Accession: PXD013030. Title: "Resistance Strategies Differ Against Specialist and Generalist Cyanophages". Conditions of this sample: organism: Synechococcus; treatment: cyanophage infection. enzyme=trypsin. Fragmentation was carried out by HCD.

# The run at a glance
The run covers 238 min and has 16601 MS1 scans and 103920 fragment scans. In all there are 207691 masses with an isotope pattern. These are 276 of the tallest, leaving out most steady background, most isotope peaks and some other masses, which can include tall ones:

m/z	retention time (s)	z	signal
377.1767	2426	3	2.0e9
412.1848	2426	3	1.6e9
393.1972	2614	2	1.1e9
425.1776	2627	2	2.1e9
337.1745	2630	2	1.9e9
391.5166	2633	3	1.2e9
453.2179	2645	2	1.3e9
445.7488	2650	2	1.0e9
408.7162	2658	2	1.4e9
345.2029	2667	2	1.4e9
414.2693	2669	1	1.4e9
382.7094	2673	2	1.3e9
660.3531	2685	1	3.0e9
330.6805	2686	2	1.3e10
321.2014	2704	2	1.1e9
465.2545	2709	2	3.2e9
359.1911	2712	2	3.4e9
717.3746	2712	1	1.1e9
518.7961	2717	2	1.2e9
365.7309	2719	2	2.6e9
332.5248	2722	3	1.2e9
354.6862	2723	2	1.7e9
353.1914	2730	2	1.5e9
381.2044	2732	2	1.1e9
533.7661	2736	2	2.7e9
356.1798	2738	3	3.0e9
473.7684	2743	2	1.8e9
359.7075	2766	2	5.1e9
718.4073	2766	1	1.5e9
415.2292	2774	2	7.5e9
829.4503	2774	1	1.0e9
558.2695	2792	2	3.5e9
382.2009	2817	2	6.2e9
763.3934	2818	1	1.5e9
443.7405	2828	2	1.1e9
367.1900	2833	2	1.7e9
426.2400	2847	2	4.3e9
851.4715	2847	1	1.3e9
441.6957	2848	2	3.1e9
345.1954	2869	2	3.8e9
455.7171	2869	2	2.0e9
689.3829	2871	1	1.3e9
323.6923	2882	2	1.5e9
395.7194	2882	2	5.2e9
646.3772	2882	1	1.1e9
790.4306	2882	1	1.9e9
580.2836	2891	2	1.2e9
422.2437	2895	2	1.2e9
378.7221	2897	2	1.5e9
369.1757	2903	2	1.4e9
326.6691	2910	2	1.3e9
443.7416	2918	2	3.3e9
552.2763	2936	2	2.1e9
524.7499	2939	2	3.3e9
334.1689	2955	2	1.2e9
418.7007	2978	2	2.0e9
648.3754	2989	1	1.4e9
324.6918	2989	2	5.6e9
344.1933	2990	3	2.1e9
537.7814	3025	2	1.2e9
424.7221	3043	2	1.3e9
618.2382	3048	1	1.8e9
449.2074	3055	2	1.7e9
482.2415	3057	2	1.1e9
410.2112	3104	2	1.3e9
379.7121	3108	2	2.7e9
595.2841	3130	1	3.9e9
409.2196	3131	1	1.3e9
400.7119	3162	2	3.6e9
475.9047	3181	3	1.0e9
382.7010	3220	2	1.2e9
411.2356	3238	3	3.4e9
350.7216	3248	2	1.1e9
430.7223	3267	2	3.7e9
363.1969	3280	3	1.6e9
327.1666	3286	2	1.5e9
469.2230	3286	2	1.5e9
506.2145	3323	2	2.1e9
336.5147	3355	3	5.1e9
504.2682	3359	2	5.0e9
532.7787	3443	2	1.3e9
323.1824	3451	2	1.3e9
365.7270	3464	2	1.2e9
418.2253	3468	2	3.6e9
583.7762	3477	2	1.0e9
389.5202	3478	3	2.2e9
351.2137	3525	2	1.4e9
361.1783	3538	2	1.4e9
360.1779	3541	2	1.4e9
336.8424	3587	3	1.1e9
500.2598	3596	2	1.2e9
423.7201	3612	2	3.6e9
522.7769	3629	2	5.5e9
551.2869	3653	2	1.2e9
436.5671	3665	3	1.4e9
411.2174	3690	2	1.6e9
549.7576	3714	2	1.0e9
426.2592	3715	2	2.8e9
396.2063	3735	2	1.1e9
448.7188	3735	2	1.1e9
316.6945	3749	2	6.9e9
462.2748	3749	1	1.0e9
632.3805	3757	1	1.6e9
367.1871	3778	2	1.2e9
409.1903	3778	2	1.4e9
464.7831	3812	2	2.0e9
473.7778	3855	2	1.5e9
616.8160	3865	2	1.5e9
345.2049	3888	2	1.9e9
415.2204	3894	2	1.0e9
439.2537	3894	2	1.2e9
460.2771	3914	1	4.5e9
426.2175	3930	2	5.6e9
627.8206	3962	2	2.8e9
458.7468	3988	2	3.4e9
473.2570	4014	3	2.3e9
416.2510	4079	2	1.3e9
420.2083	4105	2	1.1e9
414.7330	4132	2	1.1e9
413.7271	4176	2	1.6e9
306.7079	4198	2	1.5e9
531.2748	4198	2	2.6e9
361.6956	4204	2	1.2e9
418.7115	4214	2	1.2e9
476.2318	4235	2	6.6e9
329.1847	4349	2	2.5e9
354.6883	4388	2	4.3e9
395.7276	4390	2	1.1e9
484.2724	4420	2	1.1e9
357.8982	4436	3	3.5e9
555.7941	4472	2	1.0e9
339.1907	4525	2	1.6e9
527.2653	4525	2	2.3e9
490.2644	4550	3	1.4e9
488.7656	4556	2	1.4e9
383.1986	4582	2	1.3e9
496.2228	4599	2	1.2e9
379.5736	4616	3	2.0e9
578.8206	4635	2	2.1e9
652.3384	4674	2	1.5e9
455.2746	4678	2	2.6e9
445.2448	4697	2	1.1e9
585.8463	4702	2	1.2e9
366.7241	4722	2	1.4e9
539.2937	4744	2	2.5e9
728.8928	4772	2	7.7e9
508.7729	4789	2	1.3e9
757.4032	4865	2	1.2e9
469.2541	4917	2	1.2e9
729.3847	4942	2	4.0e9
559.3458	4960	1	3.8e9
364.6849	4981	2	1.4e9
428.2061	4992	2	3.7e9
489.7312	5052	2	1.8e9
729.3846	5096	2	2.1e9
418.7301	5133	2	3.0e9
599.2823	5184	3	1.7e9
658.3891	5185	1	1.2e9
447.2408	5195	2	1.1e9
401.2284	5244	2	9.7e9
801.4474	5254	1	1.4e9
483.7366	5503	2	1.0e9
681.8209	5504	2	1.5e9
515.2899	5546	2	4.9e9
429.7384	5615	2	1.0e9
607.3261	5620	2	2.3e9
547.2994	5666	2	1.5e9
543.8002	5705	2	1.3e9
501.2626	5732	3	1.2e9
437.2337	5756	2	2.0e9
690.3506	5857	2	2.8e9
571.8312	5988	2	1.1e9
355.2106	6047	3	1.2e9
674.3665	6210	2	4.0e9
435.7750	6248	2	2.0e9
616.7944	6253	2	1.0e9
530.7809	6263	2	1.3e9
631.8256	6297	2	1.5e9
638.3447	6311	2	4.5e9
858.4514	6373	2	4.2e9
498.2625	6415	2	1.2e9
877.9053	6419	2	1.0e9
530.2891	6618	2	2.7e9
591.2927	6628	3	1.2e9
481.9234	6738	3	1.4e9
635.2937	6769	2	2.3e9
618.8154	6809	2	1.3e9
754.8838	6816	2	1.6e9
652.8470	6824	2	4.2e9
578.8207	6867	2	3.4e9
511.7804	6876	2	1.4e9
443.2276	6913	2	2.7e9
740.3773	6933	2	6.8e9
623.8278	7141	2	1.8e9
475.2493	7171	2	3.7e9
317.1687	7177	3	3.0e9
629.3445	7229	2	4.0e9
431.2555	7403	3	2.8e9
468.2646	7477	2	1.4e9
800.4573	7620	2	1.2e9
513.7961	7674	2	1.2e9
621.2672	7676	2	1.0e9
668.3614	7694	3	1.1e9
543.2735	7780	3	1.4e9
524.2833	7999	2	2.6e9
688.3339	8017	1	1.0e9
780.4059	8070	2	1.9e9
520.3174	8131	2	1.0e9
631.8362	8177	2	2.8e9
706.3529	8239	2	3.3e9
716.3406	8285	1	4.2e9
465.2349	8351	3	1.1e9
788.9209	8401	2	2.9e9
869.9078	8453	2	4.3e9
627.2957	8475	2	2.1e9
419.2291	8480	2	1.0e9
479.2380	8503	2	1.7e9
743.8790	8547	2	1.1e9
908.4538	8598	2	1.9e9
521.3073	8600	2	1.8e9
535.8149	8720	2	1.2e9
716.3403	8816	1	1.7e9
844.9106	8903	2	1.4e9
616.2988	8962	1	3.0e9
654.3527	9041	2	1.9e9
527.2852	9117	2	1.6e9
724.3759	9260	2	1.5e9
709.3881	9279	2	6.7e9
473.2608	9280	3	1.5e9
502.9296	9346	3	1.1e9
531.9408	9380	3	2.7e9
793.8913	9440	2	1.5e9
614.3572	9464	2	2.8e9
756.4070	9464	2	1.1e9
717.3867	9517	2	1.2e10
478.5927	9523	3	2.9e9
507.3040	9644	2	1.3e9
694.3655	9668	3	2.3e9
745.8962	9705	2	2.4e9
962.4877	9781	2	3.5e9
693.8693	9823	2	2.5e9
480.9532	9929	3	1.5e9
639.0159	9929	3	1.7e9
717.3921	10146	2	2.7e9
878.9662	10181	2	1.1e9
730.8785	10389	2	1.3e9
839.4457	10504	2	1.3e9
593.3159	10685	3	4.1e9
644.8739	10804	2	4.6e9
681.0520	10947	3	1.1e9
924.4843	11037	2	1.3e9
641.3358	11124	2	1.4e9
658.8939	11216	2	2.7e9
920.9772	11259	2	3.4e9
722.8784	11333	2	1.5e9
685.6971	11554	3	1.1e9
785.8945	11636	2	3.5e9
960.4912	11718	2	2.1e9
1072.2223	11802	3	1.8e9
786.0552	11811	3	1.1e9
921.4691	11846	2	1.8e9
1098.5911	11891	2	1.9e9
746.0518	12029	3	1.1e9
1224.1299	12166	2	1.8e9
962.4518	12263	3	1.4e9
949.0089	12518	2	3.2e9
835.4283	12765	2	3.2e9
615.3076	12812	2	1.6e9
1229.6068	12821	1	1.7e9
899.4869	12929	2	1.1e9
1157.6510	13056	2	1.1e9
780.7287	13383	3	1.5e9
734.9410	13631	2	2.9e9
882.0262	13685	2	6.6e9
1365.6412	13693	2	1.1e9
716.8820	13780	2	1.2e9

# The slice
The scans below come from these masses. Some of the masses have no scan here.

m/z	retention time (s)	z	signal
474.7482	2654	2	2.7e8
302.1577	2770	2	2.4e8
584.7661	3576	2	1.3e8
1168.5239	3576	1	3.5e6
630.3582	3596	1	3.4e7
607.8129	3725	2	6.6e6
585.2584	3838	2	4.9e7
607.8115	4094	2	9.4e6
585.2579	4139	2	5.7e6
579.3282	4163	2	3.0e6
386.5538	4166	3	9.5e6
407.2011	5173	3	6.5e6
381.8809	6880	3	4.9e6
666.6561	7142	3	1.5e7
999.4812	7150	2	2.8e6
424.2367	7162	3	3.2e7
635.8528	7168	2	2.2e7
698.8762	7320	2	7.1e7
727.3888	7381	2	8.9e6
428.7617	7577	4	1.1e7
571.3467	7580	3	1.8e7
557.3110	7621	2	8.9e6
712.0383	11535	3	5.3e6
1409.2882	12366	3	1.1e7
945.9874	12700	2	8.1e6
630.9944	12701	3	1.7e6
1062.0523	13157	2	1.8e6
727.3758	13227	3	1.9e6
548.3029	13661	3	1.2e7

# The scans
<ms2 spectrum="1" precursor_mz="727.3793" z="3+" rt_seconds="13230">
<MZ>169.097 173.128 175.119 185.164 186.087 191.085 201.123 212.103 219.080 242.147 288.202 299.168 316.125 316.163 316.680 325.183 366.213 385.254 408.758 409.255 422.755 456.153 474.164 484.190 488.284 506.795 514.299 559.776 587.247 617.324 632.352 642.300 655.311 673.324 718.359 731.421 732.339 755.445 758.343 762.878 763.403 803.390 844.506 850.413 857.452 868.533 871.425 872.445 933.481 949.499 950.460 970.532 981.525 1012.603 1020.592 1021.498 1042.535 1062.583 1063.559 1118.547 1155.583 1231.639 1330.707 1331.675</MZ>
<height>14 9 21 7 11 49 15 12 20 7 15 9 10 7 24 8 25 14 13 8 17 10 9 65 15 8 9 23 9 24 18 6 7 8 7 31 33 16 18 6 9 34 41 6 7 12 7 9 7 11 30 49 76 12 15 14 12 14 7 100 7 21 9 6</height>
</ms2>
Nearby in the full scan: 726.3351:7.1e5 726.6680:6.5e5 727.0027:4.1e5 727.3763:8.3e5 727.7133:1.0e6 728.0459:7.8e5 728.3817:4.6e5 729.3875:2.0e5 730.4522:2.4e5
Fragment ions: 175.119 y1, 288.202 y2, 488.284 y4, 617.324 y5, 803.390 y7, 950.460 y8, 1021.498 y9, 1118.547 y10, 559.776 y10++, 1231.639 y11, 1330.707 y12, 981.525 y17++, 219.080 b2, 850.413 b7, 949.499 b8, 1062.583 b9, 191.085 a2, 169.097 internal-PA, 212.103 internal-PN, 316.163 internal-PAF, 632.352 internal-PNLLH(cam), 731.421 internal-PNLLH(cam)V
Match: SMPNLLH(cam)VLPAFADEAELR [0.70]; something unlisted [0.30]

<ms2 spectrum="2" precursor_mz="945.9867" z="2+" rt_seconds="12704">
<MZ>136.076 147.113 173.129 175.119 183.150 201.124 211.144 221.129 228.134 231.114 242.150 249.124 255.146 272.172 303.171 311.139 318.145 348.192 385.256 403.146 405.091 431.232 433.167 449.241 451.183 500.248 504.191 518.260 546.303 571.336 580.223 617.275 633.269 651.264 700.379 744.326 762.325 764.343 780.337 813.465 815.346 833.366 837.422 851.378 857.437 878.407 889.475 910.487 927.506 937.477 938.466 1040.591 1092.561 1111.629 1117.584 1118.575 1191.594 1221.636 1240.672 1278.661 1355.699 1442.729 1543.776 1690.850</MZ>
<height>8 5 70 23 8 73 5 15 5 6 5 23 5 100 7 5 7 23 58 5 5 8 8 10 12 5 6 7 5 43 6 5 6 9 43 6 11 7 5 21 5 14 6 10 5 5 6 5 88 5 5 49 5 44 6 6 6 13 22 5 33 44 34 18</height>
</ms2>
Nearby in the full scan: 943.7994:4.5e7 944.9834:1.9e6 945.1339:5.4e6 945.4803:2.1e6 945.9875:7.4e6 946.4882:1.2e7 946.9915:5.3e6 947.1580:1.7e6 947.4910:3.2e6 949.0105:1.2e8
Fragment ions: 175.119 y1, 272.172 y2, 385.256 y3, 571.336 y4, 700.379 y5, 813.465 y6, 927.506 y7, 1040.591 y8, 1111.629 y9, 1240.672 y10, 1355.699 y11, 1442.729 y12, 1543.776 y13, 1690.850 y14, 201.124 b2, 348.192 b3, 449.241 b4, 780.337 b7, 851.378 b8, 1191.594 b11, 255.146 y2-NH3, 910.487 y7-NH3, 431.232 b4-H2O, 518.260 b5-H2O, 762.325 b7-H2O, 833.366 b8-H2O, 173.129 a2, 937.477 parent-NH3++, 183.150 internal-LP-CO, 211.144 internal-LP, 221.129 internal-FT-CO, 228.134 internal-IN, 231.114 internal-FT-H2O, 249.124 internal-FT, 403.146 internal-SDEA, 451.183 internal-FTSD
Match: TVFTSDEAINLEWLPR [0.99]

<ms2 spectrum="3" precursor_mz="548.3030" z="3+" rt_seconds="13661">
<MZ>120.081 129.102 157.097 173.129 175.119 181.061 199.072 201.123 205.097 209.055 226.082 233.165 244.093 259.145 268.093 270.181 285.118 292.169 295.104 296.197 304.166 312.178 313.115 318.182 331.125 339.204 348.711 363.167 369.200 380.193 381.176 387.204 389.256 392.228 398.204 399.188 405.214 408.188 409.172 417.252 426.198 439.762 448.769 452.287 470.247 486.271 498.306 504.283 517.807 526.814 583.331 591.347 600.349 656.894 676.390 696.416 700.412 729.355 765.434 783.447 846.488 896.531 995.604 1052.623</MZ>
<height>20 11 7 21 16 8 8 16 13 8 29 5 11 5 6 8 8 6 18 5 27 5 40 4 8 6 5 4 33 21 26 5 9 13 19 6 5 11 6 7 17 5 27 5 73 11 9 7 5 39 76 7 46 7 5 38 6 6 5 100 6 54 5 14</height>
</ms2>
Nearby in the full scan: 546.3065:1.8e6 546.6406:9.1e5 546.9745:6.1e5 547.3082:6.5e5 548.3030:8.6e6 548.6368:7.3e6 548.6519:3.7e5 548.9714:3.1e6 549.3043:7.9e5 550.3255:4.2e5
Fragment ions: 175.119 y1, 312.178 y2, 369.200 y3, 470.247 y4, 583.331 y5, 292.169 y5++, 696.416 y6, 348.711 y6++, 783.447 y7, 392.228 y7++, 896.531 y8, 448.769 y8++, 995.604 y9, 498.306 y9++, 1052.623 y10, 526.814 y10++, 600.349 y11++, 656.894 y12++, 700.412 y13++, 244.093 b2, 331.125 b3, 765.434 y7-H2O, 439.762 y8-H2O++, 517.807 y10-H2O++, 591.347 y11-H2O++, 226.082 b2-H2O, 313.115 b3-H2O, 426.198 b4-H2O, 729.355 b7-H2O, 129.102 internal-GV-CO, 157.097 internal-GV, 173.129 internal-SL-CO, 201.123 internal-SL, 205.097 internal-FG, 270.181 internal-GVL, 304.166 internal-FGV, 318.182 internal-LFG, 405.214 internal-SLFG, 417.252 internal-LFGV, 120.081 F immonium
Match: ENSLFGVLSLLTGHR [0.99]

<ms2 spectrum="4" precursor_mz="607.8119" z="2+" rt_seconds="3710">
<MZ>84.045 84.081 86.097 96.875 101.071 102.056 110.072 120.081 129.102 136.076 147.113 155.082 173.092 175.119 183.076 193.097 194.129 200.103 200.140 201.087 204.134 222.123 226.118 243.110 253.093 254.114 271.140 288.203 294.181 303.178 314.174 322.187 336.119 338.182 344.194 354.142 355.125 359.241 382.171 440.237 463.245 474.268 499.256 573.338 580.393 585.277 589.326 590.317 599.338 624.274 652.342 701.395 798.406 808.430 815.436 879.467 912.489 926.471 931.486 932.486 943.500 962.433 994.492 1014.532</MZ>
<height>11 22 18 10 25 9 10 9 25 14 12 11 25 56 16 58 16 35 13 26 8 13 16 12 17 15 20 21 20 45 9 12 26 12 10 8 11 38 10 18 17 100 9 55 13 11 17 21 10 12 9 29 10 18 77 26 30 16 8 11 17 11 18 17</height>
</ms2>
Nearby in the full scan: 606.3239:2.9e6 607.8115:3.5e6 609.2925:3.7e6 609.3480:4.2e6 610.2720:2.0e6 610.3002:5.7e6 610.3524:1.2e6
Fragment ions: 175.119 y1, 288.203 y2, 359.241 y3, 474.268 y4, 573.338 y5, 701.395 y6, 815.436 y7, 943.500 y8, 1014.532 y9, 201.087 b2, 798.406 y7-NH3, 926.471 y8-NH3, 499.256 y9-NH3++, 183.076 b2-H2O, 254.114 b3-H2O, 382.171 b4-H2O, 624.274 b6-H2O, 102.056 a1, 173.092 a2, 200.103 internal-AQ, 243.110 internal-QN, 271.140 internal-AAQ, 84.045 E-H2O immonium, 86.097 L/I immonium, 101.071 Q immonium
Match: EAAQNQVN(deam)ALR [0.99]

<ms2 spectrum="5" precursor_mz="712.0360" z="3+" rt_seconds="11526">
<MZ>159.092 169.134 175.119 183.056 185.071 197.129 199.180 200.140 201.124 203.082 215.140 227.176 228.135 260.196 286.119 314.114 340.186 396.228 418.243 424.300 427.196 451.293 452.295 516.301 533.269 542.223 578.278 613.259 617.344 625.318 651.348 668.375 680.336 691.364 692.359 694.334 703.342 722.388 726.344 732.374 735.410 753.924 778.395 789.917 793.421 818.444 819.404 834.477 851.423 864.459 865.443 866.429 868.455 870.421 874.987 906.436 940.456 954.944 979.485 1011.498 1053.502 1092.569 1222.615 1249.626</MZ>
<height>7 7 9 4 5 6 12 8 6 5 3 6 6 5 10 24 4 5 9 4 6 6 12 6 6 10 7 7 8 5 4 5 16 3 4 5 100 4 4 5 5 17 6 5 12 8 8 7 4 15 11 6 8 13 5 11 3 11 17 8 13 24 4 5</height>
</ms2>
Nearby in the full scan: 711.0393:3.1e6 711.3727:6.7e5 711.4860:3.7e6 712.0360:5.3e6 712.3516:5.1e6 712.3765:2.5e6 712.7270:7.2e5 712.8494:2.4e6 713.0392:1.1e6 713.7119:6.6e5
Fragment ions: none
Match: unidentified

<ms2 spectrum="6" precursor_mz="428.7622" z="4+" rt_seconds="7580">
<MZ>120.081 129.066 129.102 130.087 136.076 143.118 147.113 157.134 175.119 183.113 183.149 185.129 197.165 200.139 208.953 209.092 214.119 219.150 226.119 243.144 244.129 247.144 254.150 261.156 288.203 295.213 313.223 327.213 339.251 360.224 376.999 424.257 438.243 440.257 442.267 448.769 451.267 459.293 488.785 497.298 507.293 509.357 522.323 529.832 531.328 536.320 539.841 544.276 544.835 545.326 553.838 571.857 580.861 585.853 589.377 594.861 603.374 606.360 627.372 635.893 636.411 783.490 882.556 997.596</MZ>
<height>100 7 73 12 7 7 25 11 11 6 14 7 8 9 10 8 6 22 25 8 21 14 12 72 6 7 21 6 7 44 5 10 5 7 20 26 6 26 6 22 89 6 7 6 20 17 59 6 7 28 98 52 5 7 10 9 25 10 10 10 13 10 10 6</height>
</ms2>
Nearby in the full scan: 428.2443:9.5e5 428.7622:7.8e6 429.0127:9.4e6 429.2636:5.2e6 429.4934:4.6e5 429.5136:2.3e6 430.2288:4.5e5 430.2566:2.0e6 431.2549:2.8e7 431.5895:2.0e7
Fragment ions: 147.113 y1, 261.156 y2, 360.224 y3, 507.293 y4, 254.150 y4++, 606.360 y5, 571.857 y10++, 424.257 y11+++, 200.139 b2, 313.223 b3, 442.267 b4, 448.769 b8++, 497.298 b9++, 553.838 b10++, 603.374 b11++, 129.102 y1-H2O, 130.087 y1-NH3, 243.144 y2-H2O, 244.129 y2-NH3, 627.372 y11-NH3++, 183.113 b2-NH3, 295.213 b3-H2O, 440.257 b8-NH3++, 488.785 b9-NH3++, 544.835 b10-H2O++, 545.326 b10-NH3++, 594.861 b11-NH3++, 157.134 internal-AL-CO, 185.129 internal-AL, 214.119 internal-VN, 219.150 internal-VF-CO, 247.144 internal-VF, 327.213 internal-GLR, 120.081 F immonium
Match: KALEQGLRPIVFVNK [0.99]

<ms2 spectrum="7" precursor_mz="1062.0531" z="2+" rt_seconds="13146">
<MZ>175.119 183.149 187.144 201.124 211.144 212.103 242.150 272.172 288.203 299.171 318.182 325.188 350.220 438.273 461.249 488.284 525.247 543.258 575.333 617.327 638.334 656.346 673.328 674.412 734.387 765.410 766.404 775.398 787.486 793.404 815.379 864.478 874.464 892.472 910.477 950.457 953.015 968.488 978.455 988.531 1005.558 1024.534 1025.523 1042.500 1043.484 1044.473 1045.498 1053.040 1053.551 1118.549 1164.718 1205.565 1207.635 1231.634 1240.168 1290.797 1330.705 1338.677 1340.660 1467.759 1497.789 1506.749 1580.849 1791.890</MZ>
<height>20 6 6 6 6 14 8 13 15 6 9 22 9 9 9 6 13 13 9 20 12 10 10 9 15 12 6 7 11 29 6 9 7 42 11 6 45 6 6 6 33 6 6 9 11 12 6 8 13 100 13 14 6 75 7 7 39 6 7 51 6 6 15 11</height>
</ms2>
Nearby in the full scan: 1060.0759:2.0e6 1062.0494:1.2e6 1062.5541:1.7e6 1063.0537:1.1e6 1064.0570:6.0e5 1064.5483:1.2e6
Fragment ions: 175.119 y1, 288.203 y2, 488.284 y4, 617.327 y5, 950.457 y8, 1118.549 y10, 1231.634 y11, 1330.705 y12, 1467.759 y13, 734.387 y13++, 1580.849 y14, 953.015 y17++, 543.258 b5, 656.346 b6, 793.404 b7, 892.472 b8, 1005.558 b9, 525.247 b5-H2O, 638.334 b6-H2O, 775.398 b7-H2O, 874.464 b8-H2O, 988.531 b9-NH3, 765.410 a7, 864.478 a8, 1053.040 parent-H2O++, 183.149 internal-LP-CO, 211.144 internal-LP, 212.103 internal-PN, 325.188 internal-PNL, 350.220 internal-LHV, 438.273 internal-PNLL, 575.333 internal-PNLLH, 1053.551 parent-H2O++ 13C
Match: SMPNLLHVLPAFADEAELR [0.99]

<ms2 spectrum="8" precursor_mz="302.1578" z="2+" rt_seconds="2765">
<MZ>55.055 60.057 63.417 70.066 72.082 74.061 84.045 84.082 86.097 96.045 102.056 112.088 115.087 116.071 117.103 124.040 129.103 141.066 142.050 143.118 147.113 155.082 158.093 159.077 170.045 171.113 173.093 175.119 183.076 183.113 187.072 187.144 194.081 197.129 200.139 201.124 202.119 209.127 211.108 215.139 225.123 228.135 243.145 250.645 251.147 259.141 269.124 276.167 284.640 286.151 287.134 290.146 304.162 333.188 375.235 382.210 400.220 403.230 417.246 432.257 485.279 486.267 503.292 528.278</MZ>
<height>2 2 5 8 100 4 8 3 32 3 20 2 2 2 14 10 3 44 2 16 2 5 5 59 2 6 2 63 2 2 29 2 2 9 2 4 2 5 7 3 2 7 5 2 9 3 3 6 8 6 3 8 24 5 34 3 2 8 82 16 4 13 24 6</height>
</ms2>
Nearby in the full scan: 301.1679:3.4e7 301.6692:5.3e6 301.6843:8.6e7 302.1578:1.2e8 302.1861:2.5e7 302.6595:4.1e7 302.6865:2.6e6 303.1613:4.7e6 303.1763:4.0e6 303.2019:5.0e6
Fragment ions: none
Match: no peptide assigned

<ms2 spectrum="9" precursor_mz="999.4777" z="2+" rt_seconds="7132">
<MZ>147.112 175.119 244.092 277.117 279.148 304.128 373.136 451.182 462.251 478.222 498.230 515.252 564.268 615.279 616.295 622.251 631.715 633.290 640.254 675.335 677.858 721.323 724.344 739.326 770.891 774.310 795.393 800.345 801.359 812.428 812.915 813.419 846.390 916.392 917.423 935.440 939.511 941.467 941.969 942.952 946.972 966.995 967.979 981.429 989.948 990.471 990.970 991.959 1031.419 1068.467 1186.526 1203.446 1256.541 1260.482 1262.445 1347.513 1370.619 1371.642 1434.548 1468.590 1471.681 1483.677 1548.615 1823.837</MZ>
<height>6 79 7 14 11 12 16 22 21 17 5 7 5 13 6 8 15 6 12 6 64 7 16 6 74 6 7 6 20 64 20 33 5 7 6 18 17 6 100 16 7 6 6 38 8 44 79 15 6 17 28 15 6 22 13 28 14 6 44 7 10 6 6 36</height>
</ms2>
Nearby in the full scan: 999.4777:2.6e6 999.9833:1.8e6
Fragment ions: 175.119 y1, 515.252 y4, 812.428 y7, 941.467 y8, 677.858 y12++, 770.891 y14++, 941.969 y17++, 800.345 b7, 1186.526 b11, 1483.677 b14, 1823.837 b17, 498.230 y4-NH3, 795.393 y7-NH3, 633.290 b12-H2O++, 846.390 b16-NH3++, 990.471 parent-H2O++, 990.970 parent-NH3++, 244.092 internal-QD
Match: DNLDADRGSLEPLSPQDR [0.90]

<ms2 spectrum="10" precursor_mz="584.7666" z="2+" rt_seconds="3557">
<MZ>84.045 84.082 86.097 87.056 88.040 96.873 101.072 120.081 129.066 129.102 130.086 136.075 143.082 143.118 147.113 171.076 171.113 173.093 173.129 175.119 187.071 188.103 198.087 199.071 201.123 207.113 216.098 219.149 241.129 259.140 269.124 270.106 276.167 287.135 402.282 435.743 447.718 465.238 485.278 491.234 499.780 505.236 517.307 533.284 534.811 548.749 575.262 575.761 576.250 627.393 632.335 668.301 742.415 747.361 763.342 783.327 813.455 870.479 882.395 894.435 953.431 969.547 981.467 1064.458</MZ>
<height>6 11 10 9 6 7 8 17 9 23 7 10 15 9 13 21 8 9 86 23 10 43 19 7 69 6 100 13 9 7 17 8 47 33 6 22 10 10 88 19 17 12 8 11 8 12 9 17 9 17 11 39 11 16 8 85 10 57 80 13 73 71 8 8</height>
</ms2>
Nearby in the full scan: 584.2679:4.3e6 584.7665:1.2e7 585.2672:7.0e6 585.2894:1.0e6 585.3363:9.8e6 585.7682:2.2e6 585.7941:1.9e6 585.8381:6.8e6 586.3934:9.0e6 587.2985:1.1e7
Fragment ions: 175.119 y1, 276.167 y2, 505.236 y4, 668.301 y5, 783.327 y6, 882.395 y7, 953.431 y8, 216.098 b2, 287.135 b3, 198.087 b2-H2O, 199.071 b2-NH3, 269.124 b3-H2O, 270.106 b3-NH3, 87.056 a1, 188.103 a2, 259.140 a3, 575.761 parent-H2O++, 576.250 parent-NH3++, 143.118 internal-AV-CO, 171.113 internal-AV, 173.093 internal-TA, 88.040 D immonium, 136.075 Y immonium
Match: NTAVDYNDTR [0.99]

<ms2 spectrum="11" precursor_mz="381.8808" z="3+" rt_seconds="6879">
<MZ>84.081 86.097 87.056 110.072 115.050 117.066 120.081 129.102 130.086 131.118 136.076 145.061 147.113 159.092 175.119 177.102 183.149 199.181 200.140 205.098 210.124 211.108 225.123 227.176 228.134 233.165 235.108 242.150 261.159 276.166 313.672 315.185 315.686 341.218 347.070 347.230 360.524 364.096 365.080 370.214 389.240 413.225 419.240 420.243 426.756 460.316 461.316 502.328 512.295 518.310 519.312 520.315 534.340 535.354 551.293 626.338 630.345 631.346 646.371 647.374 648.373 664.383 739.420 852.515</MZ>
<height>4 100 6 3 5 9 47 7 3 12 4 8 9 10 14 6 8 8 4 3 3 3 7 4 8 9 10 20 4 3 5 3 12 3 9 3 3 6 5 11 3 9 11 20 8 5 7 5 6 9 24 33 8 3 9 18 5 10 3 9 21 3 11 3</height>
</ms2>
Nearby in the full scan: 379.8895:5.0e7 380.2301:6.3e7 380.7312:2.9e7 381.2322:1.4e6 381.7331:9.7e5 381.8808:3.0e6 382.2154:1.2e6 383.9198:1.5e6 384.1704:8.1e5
Fragment ions: 175.119 y1, 276.166 y2, 413.225 y3, 512.295 y4, 626.338 y5, 313.672 y5++, 739.420 y6, 370.214 y6++, 426.756 y7++, 145.061 b2, 117.066 a2, 341.218 internal-LLN, 86.097 L/I immonium, 87.056 N immonium, 110.072 H immonium, 120.081 F immonium
Match: SGFLLNVHTR [0.99]

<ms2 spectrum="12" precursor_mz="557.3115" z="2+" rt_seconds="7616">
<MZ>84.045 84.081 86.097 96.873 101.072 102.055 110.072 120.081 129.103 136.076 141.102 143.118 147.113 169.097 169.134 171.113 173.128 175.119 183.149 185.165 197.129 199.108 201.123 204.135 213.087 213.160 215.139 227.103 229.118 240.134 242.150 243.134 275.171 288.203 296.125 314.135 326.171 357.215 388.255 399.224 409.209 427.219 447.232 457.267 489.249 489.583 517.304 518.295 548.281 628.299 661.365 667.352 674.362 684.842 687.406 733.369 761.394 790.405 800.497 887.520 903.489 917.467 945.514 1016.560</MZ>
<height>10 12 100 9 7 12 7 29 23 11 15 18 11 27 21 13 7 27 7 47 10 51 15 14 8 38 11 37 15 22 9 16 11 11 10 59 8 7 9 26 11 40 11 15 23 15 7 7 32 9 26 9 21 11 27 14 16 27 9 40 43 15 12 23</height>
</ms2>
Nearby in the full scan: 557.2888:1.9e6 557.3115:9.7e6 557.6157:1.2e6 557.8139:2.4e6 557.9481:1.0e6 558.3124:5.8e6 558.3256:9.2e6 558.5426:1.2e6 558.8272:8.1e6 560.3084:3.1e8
Fragment ions: 147.113 y1, 204.135 y2, 275.171 y3, 388.255 y4, 517.304 y5, 687.406 y7, 887.520 y9, 1016.560 y10, 227.103 b2, 314.135 b3, 427.219 b4, 129.103 y1-H2O, 296.125 b3-H2O, 409.209 b4-H2O, 199.108 a2, 399.224 a4, 242.150 internal-LAG, 84.045 E-H2O immonium, 84.081 K-NH3 immonium, 86.097 L/I immonium, 102.055 E immonium
Match: PESIGIELAGK [0.99]

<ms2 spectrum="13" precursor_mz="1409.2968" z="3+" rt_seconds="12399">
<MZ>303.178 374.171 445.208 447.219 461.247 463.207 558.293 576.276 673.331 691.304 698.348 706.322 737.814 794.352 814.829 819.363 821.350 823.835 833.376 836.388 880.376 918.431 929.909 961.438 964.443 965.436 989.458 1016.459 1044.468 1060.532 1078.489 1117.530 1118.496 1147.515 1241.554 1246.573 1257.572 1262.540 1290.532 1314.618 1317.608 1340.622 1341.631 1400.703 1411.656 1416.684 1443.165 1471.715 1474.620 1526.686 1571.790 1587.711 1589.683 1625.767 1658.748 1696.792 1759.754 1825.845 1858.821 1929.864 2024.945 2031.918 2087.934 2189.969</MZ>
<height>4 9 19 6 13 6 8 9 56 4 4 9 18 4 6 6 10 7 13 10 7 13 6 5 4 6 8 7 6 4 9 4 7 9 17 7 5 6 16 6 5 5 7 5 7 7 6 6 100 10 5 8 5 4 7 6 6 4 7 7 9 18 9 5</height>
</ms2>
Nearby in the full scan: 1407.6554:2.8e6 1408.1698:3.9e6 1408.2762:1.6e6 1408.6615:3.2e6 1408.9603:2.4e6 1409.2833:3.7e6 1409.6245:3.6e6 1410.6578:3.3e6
Fragment ions: none
Match: unknown

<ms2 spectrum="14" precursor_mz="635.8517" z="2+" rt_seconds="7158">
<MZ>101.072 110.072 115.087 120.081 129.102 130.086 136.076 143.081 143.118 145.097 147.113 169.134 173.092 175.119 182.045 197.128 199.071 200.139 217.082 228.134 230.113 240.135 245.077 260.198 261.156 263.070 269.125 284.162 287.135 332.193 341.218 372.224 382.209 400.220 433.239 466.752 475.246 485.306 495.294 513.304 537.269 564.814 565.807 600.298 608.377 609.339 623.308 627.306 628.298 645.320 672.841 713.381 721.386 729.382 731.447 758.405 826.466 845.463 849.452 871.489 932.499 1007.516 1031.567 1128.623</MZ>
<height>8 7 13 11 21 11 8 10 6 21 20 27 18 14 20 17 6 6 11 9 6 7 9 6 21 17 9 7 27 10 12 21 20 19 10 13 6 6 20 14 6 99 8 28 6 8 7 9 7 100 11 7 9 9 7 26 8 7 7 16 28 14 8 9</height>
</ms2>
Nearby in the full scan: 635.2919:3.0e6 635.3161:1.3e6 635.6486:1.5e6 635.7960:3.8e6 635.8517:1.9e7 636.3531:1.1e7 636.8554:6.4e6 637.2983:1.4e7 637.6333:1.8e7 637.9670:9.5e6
Fragment ions: 147.113 y1, 260.198 y2, 609.339 y4, 845.463 y6, 932.499 y7, 466.752 y7++, 1031.567 y8, 1128.623 y9, 564.814 y9++, 143.081 b2, 240.135 b3, 129.102 y1-H2O, 130.086 y1-NH3, 115.087 a2, 284.162 internal-PVS, 110.072 H immonium, 136.076 Y immonium
Match: AAPVSHVWYLK [0.99]

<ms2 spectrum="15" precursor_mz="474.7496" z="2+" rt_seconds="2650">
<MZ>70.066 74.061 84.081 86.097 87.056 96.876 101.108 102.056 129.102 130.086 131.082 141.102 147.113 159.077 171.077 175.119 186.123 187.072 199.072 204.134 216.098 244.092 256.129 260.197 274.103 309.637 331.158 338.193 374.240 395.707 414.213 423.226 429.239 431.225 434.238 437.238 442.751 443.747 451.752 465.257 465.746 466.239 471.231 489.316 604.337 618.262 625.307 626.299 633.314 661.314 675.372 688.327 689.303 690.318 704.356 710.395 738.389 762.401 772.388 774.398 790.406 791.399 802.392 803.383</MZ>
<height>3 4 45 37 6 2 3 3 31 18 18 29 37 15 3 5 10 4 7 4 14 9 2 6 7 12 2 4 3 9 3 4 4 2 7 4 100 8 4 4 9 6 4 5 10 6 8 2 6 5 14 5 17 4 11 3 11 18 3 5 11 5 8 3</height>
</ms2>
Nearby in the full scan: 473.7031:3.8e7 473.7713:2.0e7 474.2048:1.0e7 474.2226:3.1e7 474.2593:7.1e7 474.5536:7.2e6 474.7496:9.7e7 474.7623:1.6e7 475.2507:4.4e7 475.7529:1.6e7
Fragment ions: 147.113 y1, 260.197 y2, 414.213 b3, 471.231 b4, 618.262 b5, 309.637 b5++, 689.303 b6, 802.392 b7, 129.102 y1-H2O, 130.086 y1-NH3, 625.307 b6-CH4SO, 738.389 b7-CH4SO, 774.398 a7, 442.751 parent-CH4SO++, 465.746 parent-H2O++, 466.239 parent-NH3++, 84.081 K-NH3 immonium, 86.097 L/I immonium, 101.108 K immonium, 102.056 E immonium
Match: RQEGM(ox)ALK [0.98]

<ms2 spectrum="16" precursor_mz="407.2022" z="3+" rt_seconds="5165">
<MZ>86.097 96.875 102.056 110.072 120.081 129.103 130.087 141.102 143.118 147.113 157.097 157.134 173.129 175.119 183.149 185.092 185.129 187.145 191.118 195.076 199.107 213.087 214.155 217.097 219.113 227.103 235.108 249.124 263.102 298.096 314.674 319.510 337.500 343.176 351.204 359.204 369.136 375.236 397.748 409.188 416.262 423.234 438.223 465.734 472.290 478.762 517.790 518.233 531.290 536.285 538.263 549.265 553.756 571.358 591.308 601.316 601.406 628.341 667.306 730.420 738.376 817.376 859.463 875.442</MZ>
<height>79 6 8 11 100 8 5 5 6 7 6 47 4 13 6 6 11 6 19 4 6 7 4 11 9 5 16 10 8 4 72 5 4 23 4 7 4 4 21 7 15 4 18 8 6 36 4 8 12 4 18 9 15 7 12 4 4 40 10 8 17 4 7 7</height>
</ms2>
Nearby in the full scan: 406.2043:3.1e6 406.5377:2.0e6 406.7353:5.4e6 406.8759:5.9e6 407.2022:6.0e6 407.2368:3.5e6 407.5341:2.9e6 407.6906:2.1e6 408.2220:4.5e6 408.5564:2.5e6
Fragment ions: 175.119 y1, 375.236 y3, 591.308 y5, 738.376 y6, 875.442 y7, 438.223 y7++, 518.233 y8++, 553.756 y9++, 185.129 b2, 157.134 a2, 369.136 internal-AC(cam)H, 86.097 L/I immonium, 102.056 E immonium, 110.072 H immonium, 120.081 F immonium
Match: IAC(cam)HFSELSR [0.99]

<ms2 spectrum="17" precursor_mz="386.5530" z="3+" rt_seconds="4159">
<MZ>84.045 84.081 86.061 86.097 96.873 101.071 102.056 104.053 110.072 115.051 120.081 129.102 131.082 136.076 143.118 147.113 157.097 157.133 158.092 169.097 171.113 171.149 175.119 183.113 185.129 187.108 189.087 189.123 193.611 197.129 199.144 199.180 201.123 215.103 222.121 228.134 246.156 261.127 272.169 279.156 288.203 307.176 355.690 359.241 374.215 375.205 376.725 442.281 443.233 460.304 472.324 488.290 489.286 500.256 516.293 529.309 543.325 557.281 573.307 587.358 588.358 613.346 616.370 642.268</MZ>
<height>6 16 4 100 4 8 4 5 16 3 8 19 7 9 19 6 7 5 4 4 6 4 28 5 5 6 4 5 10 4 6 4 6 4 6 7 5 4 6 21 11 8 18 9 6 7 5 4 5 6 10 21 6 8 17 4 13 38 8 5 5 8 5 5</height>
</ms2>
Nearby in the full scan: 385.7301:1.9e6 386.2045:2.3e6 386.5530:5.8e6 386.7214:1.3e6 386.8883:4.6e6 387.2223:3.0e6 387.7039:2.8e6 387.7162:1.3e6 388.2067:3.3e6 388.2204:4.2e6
Fragment ions: 175.119 y1, 193.611 y3++, 443.233 y4, 222.121 y4++, 500.256 y5, 557.281 y6, 375.205 b3, 488.290 b4, 158.092 y1-NH3, 228.134 internal-LGG, 84.081 K-NH3 immonium, 86.097 L/I immonium, 104.053 M immonium
Match: KVM(ox)ILGGGPNR [0.99]

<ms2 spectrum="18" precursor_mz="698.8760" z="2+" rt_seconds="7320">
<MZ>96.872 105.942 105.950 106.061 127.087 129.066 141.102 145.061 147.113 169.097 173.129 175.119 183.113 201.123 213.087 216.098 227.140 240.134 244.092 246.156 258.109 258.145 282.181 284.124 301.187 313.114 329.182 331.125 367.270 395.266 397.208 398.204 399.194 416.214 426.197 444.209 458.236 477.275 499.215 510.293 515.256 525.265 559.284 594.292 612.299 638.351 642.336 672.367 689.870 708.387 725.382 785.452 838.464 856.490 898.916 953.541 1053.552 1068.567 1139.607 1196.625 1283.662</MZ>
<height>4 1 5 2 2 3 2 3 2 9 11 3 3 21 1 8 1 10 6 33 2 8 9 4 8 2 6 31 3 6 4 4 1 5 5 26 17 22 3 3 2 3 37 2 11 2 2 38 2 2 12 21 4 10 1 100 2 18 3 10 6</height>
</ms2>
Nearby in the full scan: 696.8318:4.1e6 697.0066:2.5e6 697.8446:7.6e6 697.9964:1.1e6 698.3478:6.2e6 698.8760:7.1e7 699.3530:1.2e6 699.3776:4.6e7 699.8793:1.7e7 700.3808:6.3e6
Fragment ions: 175.119 y1, 246.156 y2, 458.236 y4, 559.284 y5, 672.367 y6, 785.452 y7, 856.490 y8, 953.541 y9, 477.275 y9++, 1068.567 y10, 1139.607 y11, 1196.625 y12, 1283.662 y13, 642.336 y13++, 201.123 b2, 258.145 b3, 329.182 b4, 444.209 b5, 612.299 b7, 725.382 b8, 838.464 b9, 183.113 b2-H2O, 240.134 b3-H2O, 426.197 b5-H2O, 594.292 b7-H2O, 173.129 a2, 301.187 a4, 416.214 a5, 689.870 parent-H2O++, 129.066 internal-GA, 141.102 internal-PA-CO, 145.061 internal-SG, 169.097 internal-PA, 213.087 internal-DP, 216.098 internal-SGA, 244.092 internal-GAD, 282.181 internal-PAL, 284.124 internal-ADP, 331.125 internal-SGAD, 395.266 internal-PALI, 397.208 internal-DPAL
Match: ISGADPALITPDAR [0.99]

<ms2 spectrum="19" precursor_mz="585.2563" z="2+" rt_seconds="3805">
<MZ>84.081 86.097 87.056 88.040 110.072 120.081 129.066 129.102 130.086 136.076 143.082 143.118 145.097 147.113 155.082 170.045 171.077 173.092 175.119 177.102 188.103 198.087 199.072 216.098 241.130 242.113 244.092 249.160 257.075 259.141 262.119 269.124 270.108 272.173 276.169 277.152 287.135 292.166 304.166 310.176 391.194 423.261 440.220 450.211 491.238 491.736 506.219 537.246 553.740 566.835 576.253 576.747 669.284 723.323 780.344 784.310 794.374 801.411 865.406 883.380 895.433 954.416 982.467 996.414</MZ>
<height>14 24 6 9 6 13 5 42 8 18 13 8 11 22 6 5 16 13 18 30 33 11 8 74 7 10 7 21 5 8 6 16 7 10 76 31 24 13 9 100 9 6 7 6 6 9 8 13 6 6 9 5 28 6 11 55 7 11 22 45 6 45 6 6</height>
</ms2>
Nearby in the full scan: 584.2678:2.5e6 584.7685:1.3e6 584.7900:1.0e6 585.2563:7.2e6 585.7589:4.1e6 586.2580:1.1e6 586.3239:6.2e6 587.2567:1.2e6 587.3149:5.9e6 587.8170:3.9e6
Relative to scan 10, this peptide measures about 0.98 Da heavier. Recurring here: that scan's b2, b3, y1 and y2. Moved by the same mass: scan 10's y4 to 506.219, y5 to 669.284, y6 to 784.310, y7 to 883.380, y8 to 954.416.
Fragment ions: 175.119 y1, 276.169 y2, 391.194 y3, 506.219 y4, 669.284 y5, 784.310 y6, 883.380 y7, 954.416 y8, 216.098 b2, 287.135 b3, 198.087 b2-H2O, 199.072 b2-NH3, 269.124 b3-H2O, 270.108 b3-NH3, 87.056 a1, 188.103 a2, 259.141 a3, 576.253 parent-H2O++, 576.747 parent-NH3++, 145.097 internal-TA-CO, 155.082 internal-TA-H2O, 173.092 internal-TA, 88.040 D immonium, 136.076 Y immonium
Match: NTAVDYN(deam)DTR [0.99]

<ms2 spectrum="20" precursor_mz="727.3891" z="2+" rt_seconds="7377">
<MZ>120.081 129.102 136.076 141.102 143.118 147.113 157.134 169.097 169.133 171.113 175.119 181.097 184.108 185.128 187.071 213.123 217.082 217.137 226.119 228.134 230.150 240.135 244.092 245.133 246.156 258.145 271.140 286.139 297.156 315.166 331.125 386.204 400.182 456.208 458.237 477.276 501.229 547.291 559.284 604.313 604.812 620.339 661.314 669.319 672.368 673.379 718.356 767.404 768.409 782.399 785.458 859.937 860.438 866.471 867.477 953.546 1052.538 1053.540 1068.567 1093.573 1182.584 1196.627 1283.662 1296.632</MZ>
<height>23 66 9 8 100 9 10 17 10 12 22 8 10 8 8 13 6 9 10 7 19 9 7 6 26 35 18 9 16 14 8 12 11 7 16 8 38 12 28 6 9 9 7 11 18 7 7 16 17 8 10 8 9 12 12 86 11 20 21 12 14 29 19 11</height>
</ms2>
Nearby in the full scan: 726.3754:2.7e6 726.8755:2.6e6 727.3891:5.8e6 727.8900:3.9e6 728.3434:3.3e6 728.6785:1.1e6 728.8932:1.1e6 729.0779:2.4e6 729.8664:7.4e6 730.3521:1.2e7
Compared with scan 18, this peptide measures about 57.03 Da heavier. Recurring here: scan 18's y5, y6, y7, y9, y9++, y10, y12 and y13. Shifted by that mass: that scan's b2 to 258.145, b3 to 315.166, b4 to 386.204, b5 to 501.229, b7 to 669.319.
Fragment ions: 175.119 y1, 246.156 y2, 458.237 y4, 559.284 y5, 672.368 y6, 785.458 y7, 953.546 y9, 477.276 y9++, 1068.567 y10, 1196.627 y12, 1283.662 y13, 171.113 b1, 258.145 b2, 315.166 b3, 386.204 b4, 501.229 b5, 669.319 b7, 782.399 b8, 240.135 b2-H2O, 297.156 b3-H2O, 143.118 a1, 230.150 a2, 141.102 internal-PA-CO, 157.134 internal-AL-CO, 169.097 internal-PA, 185.128 internal-AL, 187.071 internal-AD, 244.092 internal-GAD, 331.125 internal-SGAD
Match: (cam)-ISGADPALITPDAR [0.85]; something unlisted [0.15]

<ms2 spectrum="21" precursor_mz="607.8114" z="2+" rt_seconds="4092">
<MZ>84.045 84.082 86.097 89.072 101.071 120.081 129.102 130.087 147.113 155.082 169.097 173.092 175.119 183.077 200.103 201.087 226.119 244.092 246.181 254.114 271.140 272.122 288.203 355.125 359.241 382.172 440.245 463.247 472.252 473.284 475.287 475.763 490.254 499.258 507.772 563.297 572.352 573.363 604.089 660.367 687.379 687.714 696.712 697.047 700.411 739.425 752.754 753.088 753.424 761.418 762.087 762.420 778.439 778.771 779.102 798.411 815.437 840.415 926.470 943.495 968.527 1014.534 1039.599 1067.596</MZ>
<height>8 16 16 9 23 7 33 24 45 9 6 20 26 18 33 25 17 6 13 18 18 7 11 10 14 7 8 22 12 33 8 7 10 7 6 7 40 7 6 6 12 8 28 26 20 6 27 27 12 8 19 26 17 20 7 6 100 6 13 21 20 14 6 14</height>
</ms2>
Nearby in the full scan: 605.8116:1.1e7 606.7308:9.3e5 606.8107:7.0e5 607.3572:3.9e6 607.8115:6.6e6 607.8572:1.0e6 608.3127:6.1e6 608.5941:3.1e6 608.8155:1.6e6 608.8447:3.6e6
Same precursor as scan 4, but 6 min later. A modification may sit on another residue here, which would move the fragments between the two sites. Shared peaks include scan 4's b2, y1, y2, y3, y7, y8 and y9.
Fragment ions: 175.119 y1, 288.203 y2, 359.241 y3, 473.284 y4, 572.352 y5, 700.411 y6, 815.437 y7, 943.495 y8, 472.252 y8++, 1014.534 y9, 507.772 y9++, 201.087 b2, 272.122 b3, 798.411 y7-NH3, 926.470 y8-NH3, 499.258 y9-NH3++, 183.077 b2-H2O, 254.114 b3-H2O, 382.172 b4-H2O, 173.092 a2, 200.103 internal-AQ, 244.092 internal-QN(deam), 271.140 internal-AAQ, 84.045 E-H2O immonium, 86.097 L/I immonium, 101.071 Q immonium
Match: EAAQN(deam)QVNALR [0.98]

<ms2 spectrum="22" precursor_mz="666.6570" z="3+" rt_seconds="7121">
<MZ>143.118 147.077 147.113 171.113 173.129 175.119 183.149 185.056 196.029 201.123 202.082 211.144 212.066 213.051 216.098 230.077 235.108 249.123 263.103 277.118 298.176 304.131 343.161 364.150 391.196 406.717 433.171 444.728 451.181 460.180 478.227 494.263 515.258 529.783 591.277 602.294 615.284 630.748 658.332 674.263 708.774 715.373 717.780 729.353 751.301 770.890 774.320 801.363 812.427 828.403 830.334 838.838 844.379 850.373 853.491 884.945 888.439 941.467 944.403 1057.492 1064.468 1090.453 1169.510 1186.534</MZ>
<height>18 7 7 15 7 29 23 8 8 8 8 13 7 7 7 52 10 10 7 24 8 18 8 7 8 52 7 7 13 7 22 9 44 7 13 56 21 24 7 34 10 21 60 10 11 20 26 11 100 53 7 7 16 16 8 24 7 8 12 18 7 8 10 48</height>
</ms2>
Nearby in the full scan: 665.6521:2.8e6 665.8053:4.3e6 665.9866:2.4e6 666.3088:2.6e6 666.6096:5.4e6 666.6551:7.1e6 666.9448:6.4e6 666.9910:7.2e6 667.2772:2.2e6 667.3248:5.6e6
Same neutral mass as scan 9, in a different charge state and at about the same time. Shared peaks include that scan's b11, y1, y4, y7, y8 and y14++.
Fragment ions: 175.119 y1, 515.258 y4, 602.294 y5, 715.373 y6, 812.427 y7, 406.717 y7++, 941.467 y8, 770.890 y14++, 828.403 y15++, 884.945 y16++, 230.077 b2, 343.161 b3, 944.403 b9, 1057.492 b10, 1186.534 b11, 212.066 b2-H2O, 213.051 b2-NH3, 1169.510 b11-NH3, 202.082 a2, 173.129 internal-SL-CO, 183.149 internal-PL-CO, 201.123 internal-SL, 211.144 internal-PL, 298.176 internal-PLS
Match: DNLDADRGSLEPLSPQDR [0.99]
Apparently also in the isolation window: SSFELSSGGDDDWHSSER, 3+, precursor 666.61. Ions: 391.196 y3, 451.181 b4, 478.227 y4, 615.284 y5, 801.363 y6

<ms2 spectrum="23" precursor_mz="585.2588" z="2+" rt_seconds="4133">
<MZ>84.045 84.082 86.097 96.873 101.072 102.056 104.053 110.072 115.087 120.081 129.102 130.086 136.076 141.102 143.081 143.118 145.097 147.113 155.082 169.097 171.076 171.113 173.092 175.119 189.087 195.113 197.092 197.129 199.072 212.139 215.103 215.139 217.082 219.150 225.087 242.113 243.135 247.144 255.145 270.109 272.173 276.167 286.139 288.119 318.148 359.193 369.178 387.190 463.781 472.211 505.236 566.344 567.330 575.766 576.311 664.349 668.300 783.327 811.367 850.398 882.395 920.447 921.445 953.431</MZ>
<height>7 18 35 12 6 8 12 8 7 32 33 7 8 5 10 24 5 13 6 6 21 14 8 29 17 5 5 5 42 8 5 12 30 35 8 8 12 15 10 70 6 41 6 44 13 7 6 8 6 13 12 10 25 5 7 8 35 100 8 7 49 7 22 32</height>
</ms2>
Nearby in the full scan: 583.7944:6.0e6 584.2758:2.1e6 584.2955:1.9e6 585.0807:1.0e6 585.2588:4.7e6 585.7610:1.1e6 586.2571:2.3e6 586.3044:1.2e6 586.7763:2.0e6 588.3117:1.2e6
Compared with scan 10, the neutral mass is about 0.98 Da heavier. Recurring here: that scan's y1, y2, y4, y5, y6, y7 and y8. Shifted by that mass: scan 10's b2 to 217.082, b3 to 288.119.
Fragment ions: 175.119 y1, 276.167 y2, 505.236 y4, 668.300 y5, 783.327 y6, 882.395 y7, 953.431 y8, 217.082 b2, 288.119 b3, 387.190 b4, 199.072 b2-H2O, 270.109 b3-H2O, 369.178 b4-H2O, 189.087 a2, 359.193 a4, 143.118 internal-AV-CO, 145.097 internal-TA-CO, 155.082 internal-TA-H2O, 171.113 internal-AV, 173.092 internal-TA, 215.103 internal-VD, 286.139 internal-AVD, 136.076 Y immonium
Match: N(deam)TAVDYNDTR [0.98]

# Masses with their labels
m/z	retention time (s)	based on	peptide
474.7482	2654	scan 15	RQEGM(ox)ALK
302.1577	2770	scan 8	unassigned
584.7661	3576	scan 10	NTAVDYNDTR
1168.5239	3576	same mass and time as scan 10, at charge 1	NTAVDYNDTR
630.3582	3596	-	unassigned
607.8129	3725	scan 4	EAAQNQVN(deam)ALR
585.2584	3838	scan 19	NTAVDYN(deam)DTR
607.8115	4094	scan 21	EAAQN(deam)QVNALR
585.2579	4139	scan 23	N(deam)TAVDYNDTR
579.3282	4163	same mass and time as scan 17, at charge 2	KVM(ox)ILGGGPNR
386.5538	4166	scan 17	KVM(ox)ILGGGPNR
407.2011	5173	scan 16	IAC(cam)HFSELSR
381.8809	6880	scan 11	SGFLLNVHTR
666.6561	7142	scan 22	DNLDADRGSLEPLSPQDR
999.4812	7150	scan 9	DNLDADRGSLEPLSPQDR
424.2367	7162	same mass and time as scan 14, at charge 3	AAPVSHVWYLK
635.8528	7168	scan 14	AAPVSHVWYLK
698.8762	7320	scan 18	ISGADPALITPDAR
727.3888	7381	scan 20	(cam)-ISGADPALITPDAR
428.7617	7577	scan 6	KALEQGLRPIVFVNK
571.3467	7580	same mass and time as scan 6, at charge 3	KALEQGLRPIVFVNK
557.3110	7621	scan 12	PESIGIELAGK
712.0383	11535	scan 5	unassigned
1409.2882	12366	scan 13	unassigned
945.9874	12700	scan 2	TVFTSDEAINLEWLPR
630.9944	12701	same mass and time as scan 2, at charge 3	TVFTSDEAINLEWLPR
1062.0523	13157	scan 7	SMPNLLHVLPAFADEAELR
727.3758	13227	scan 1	SMPNLLH(cam)VLPAFADEAELR (uncertain)
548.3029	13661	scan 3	ENSLFGVLSLLTGHR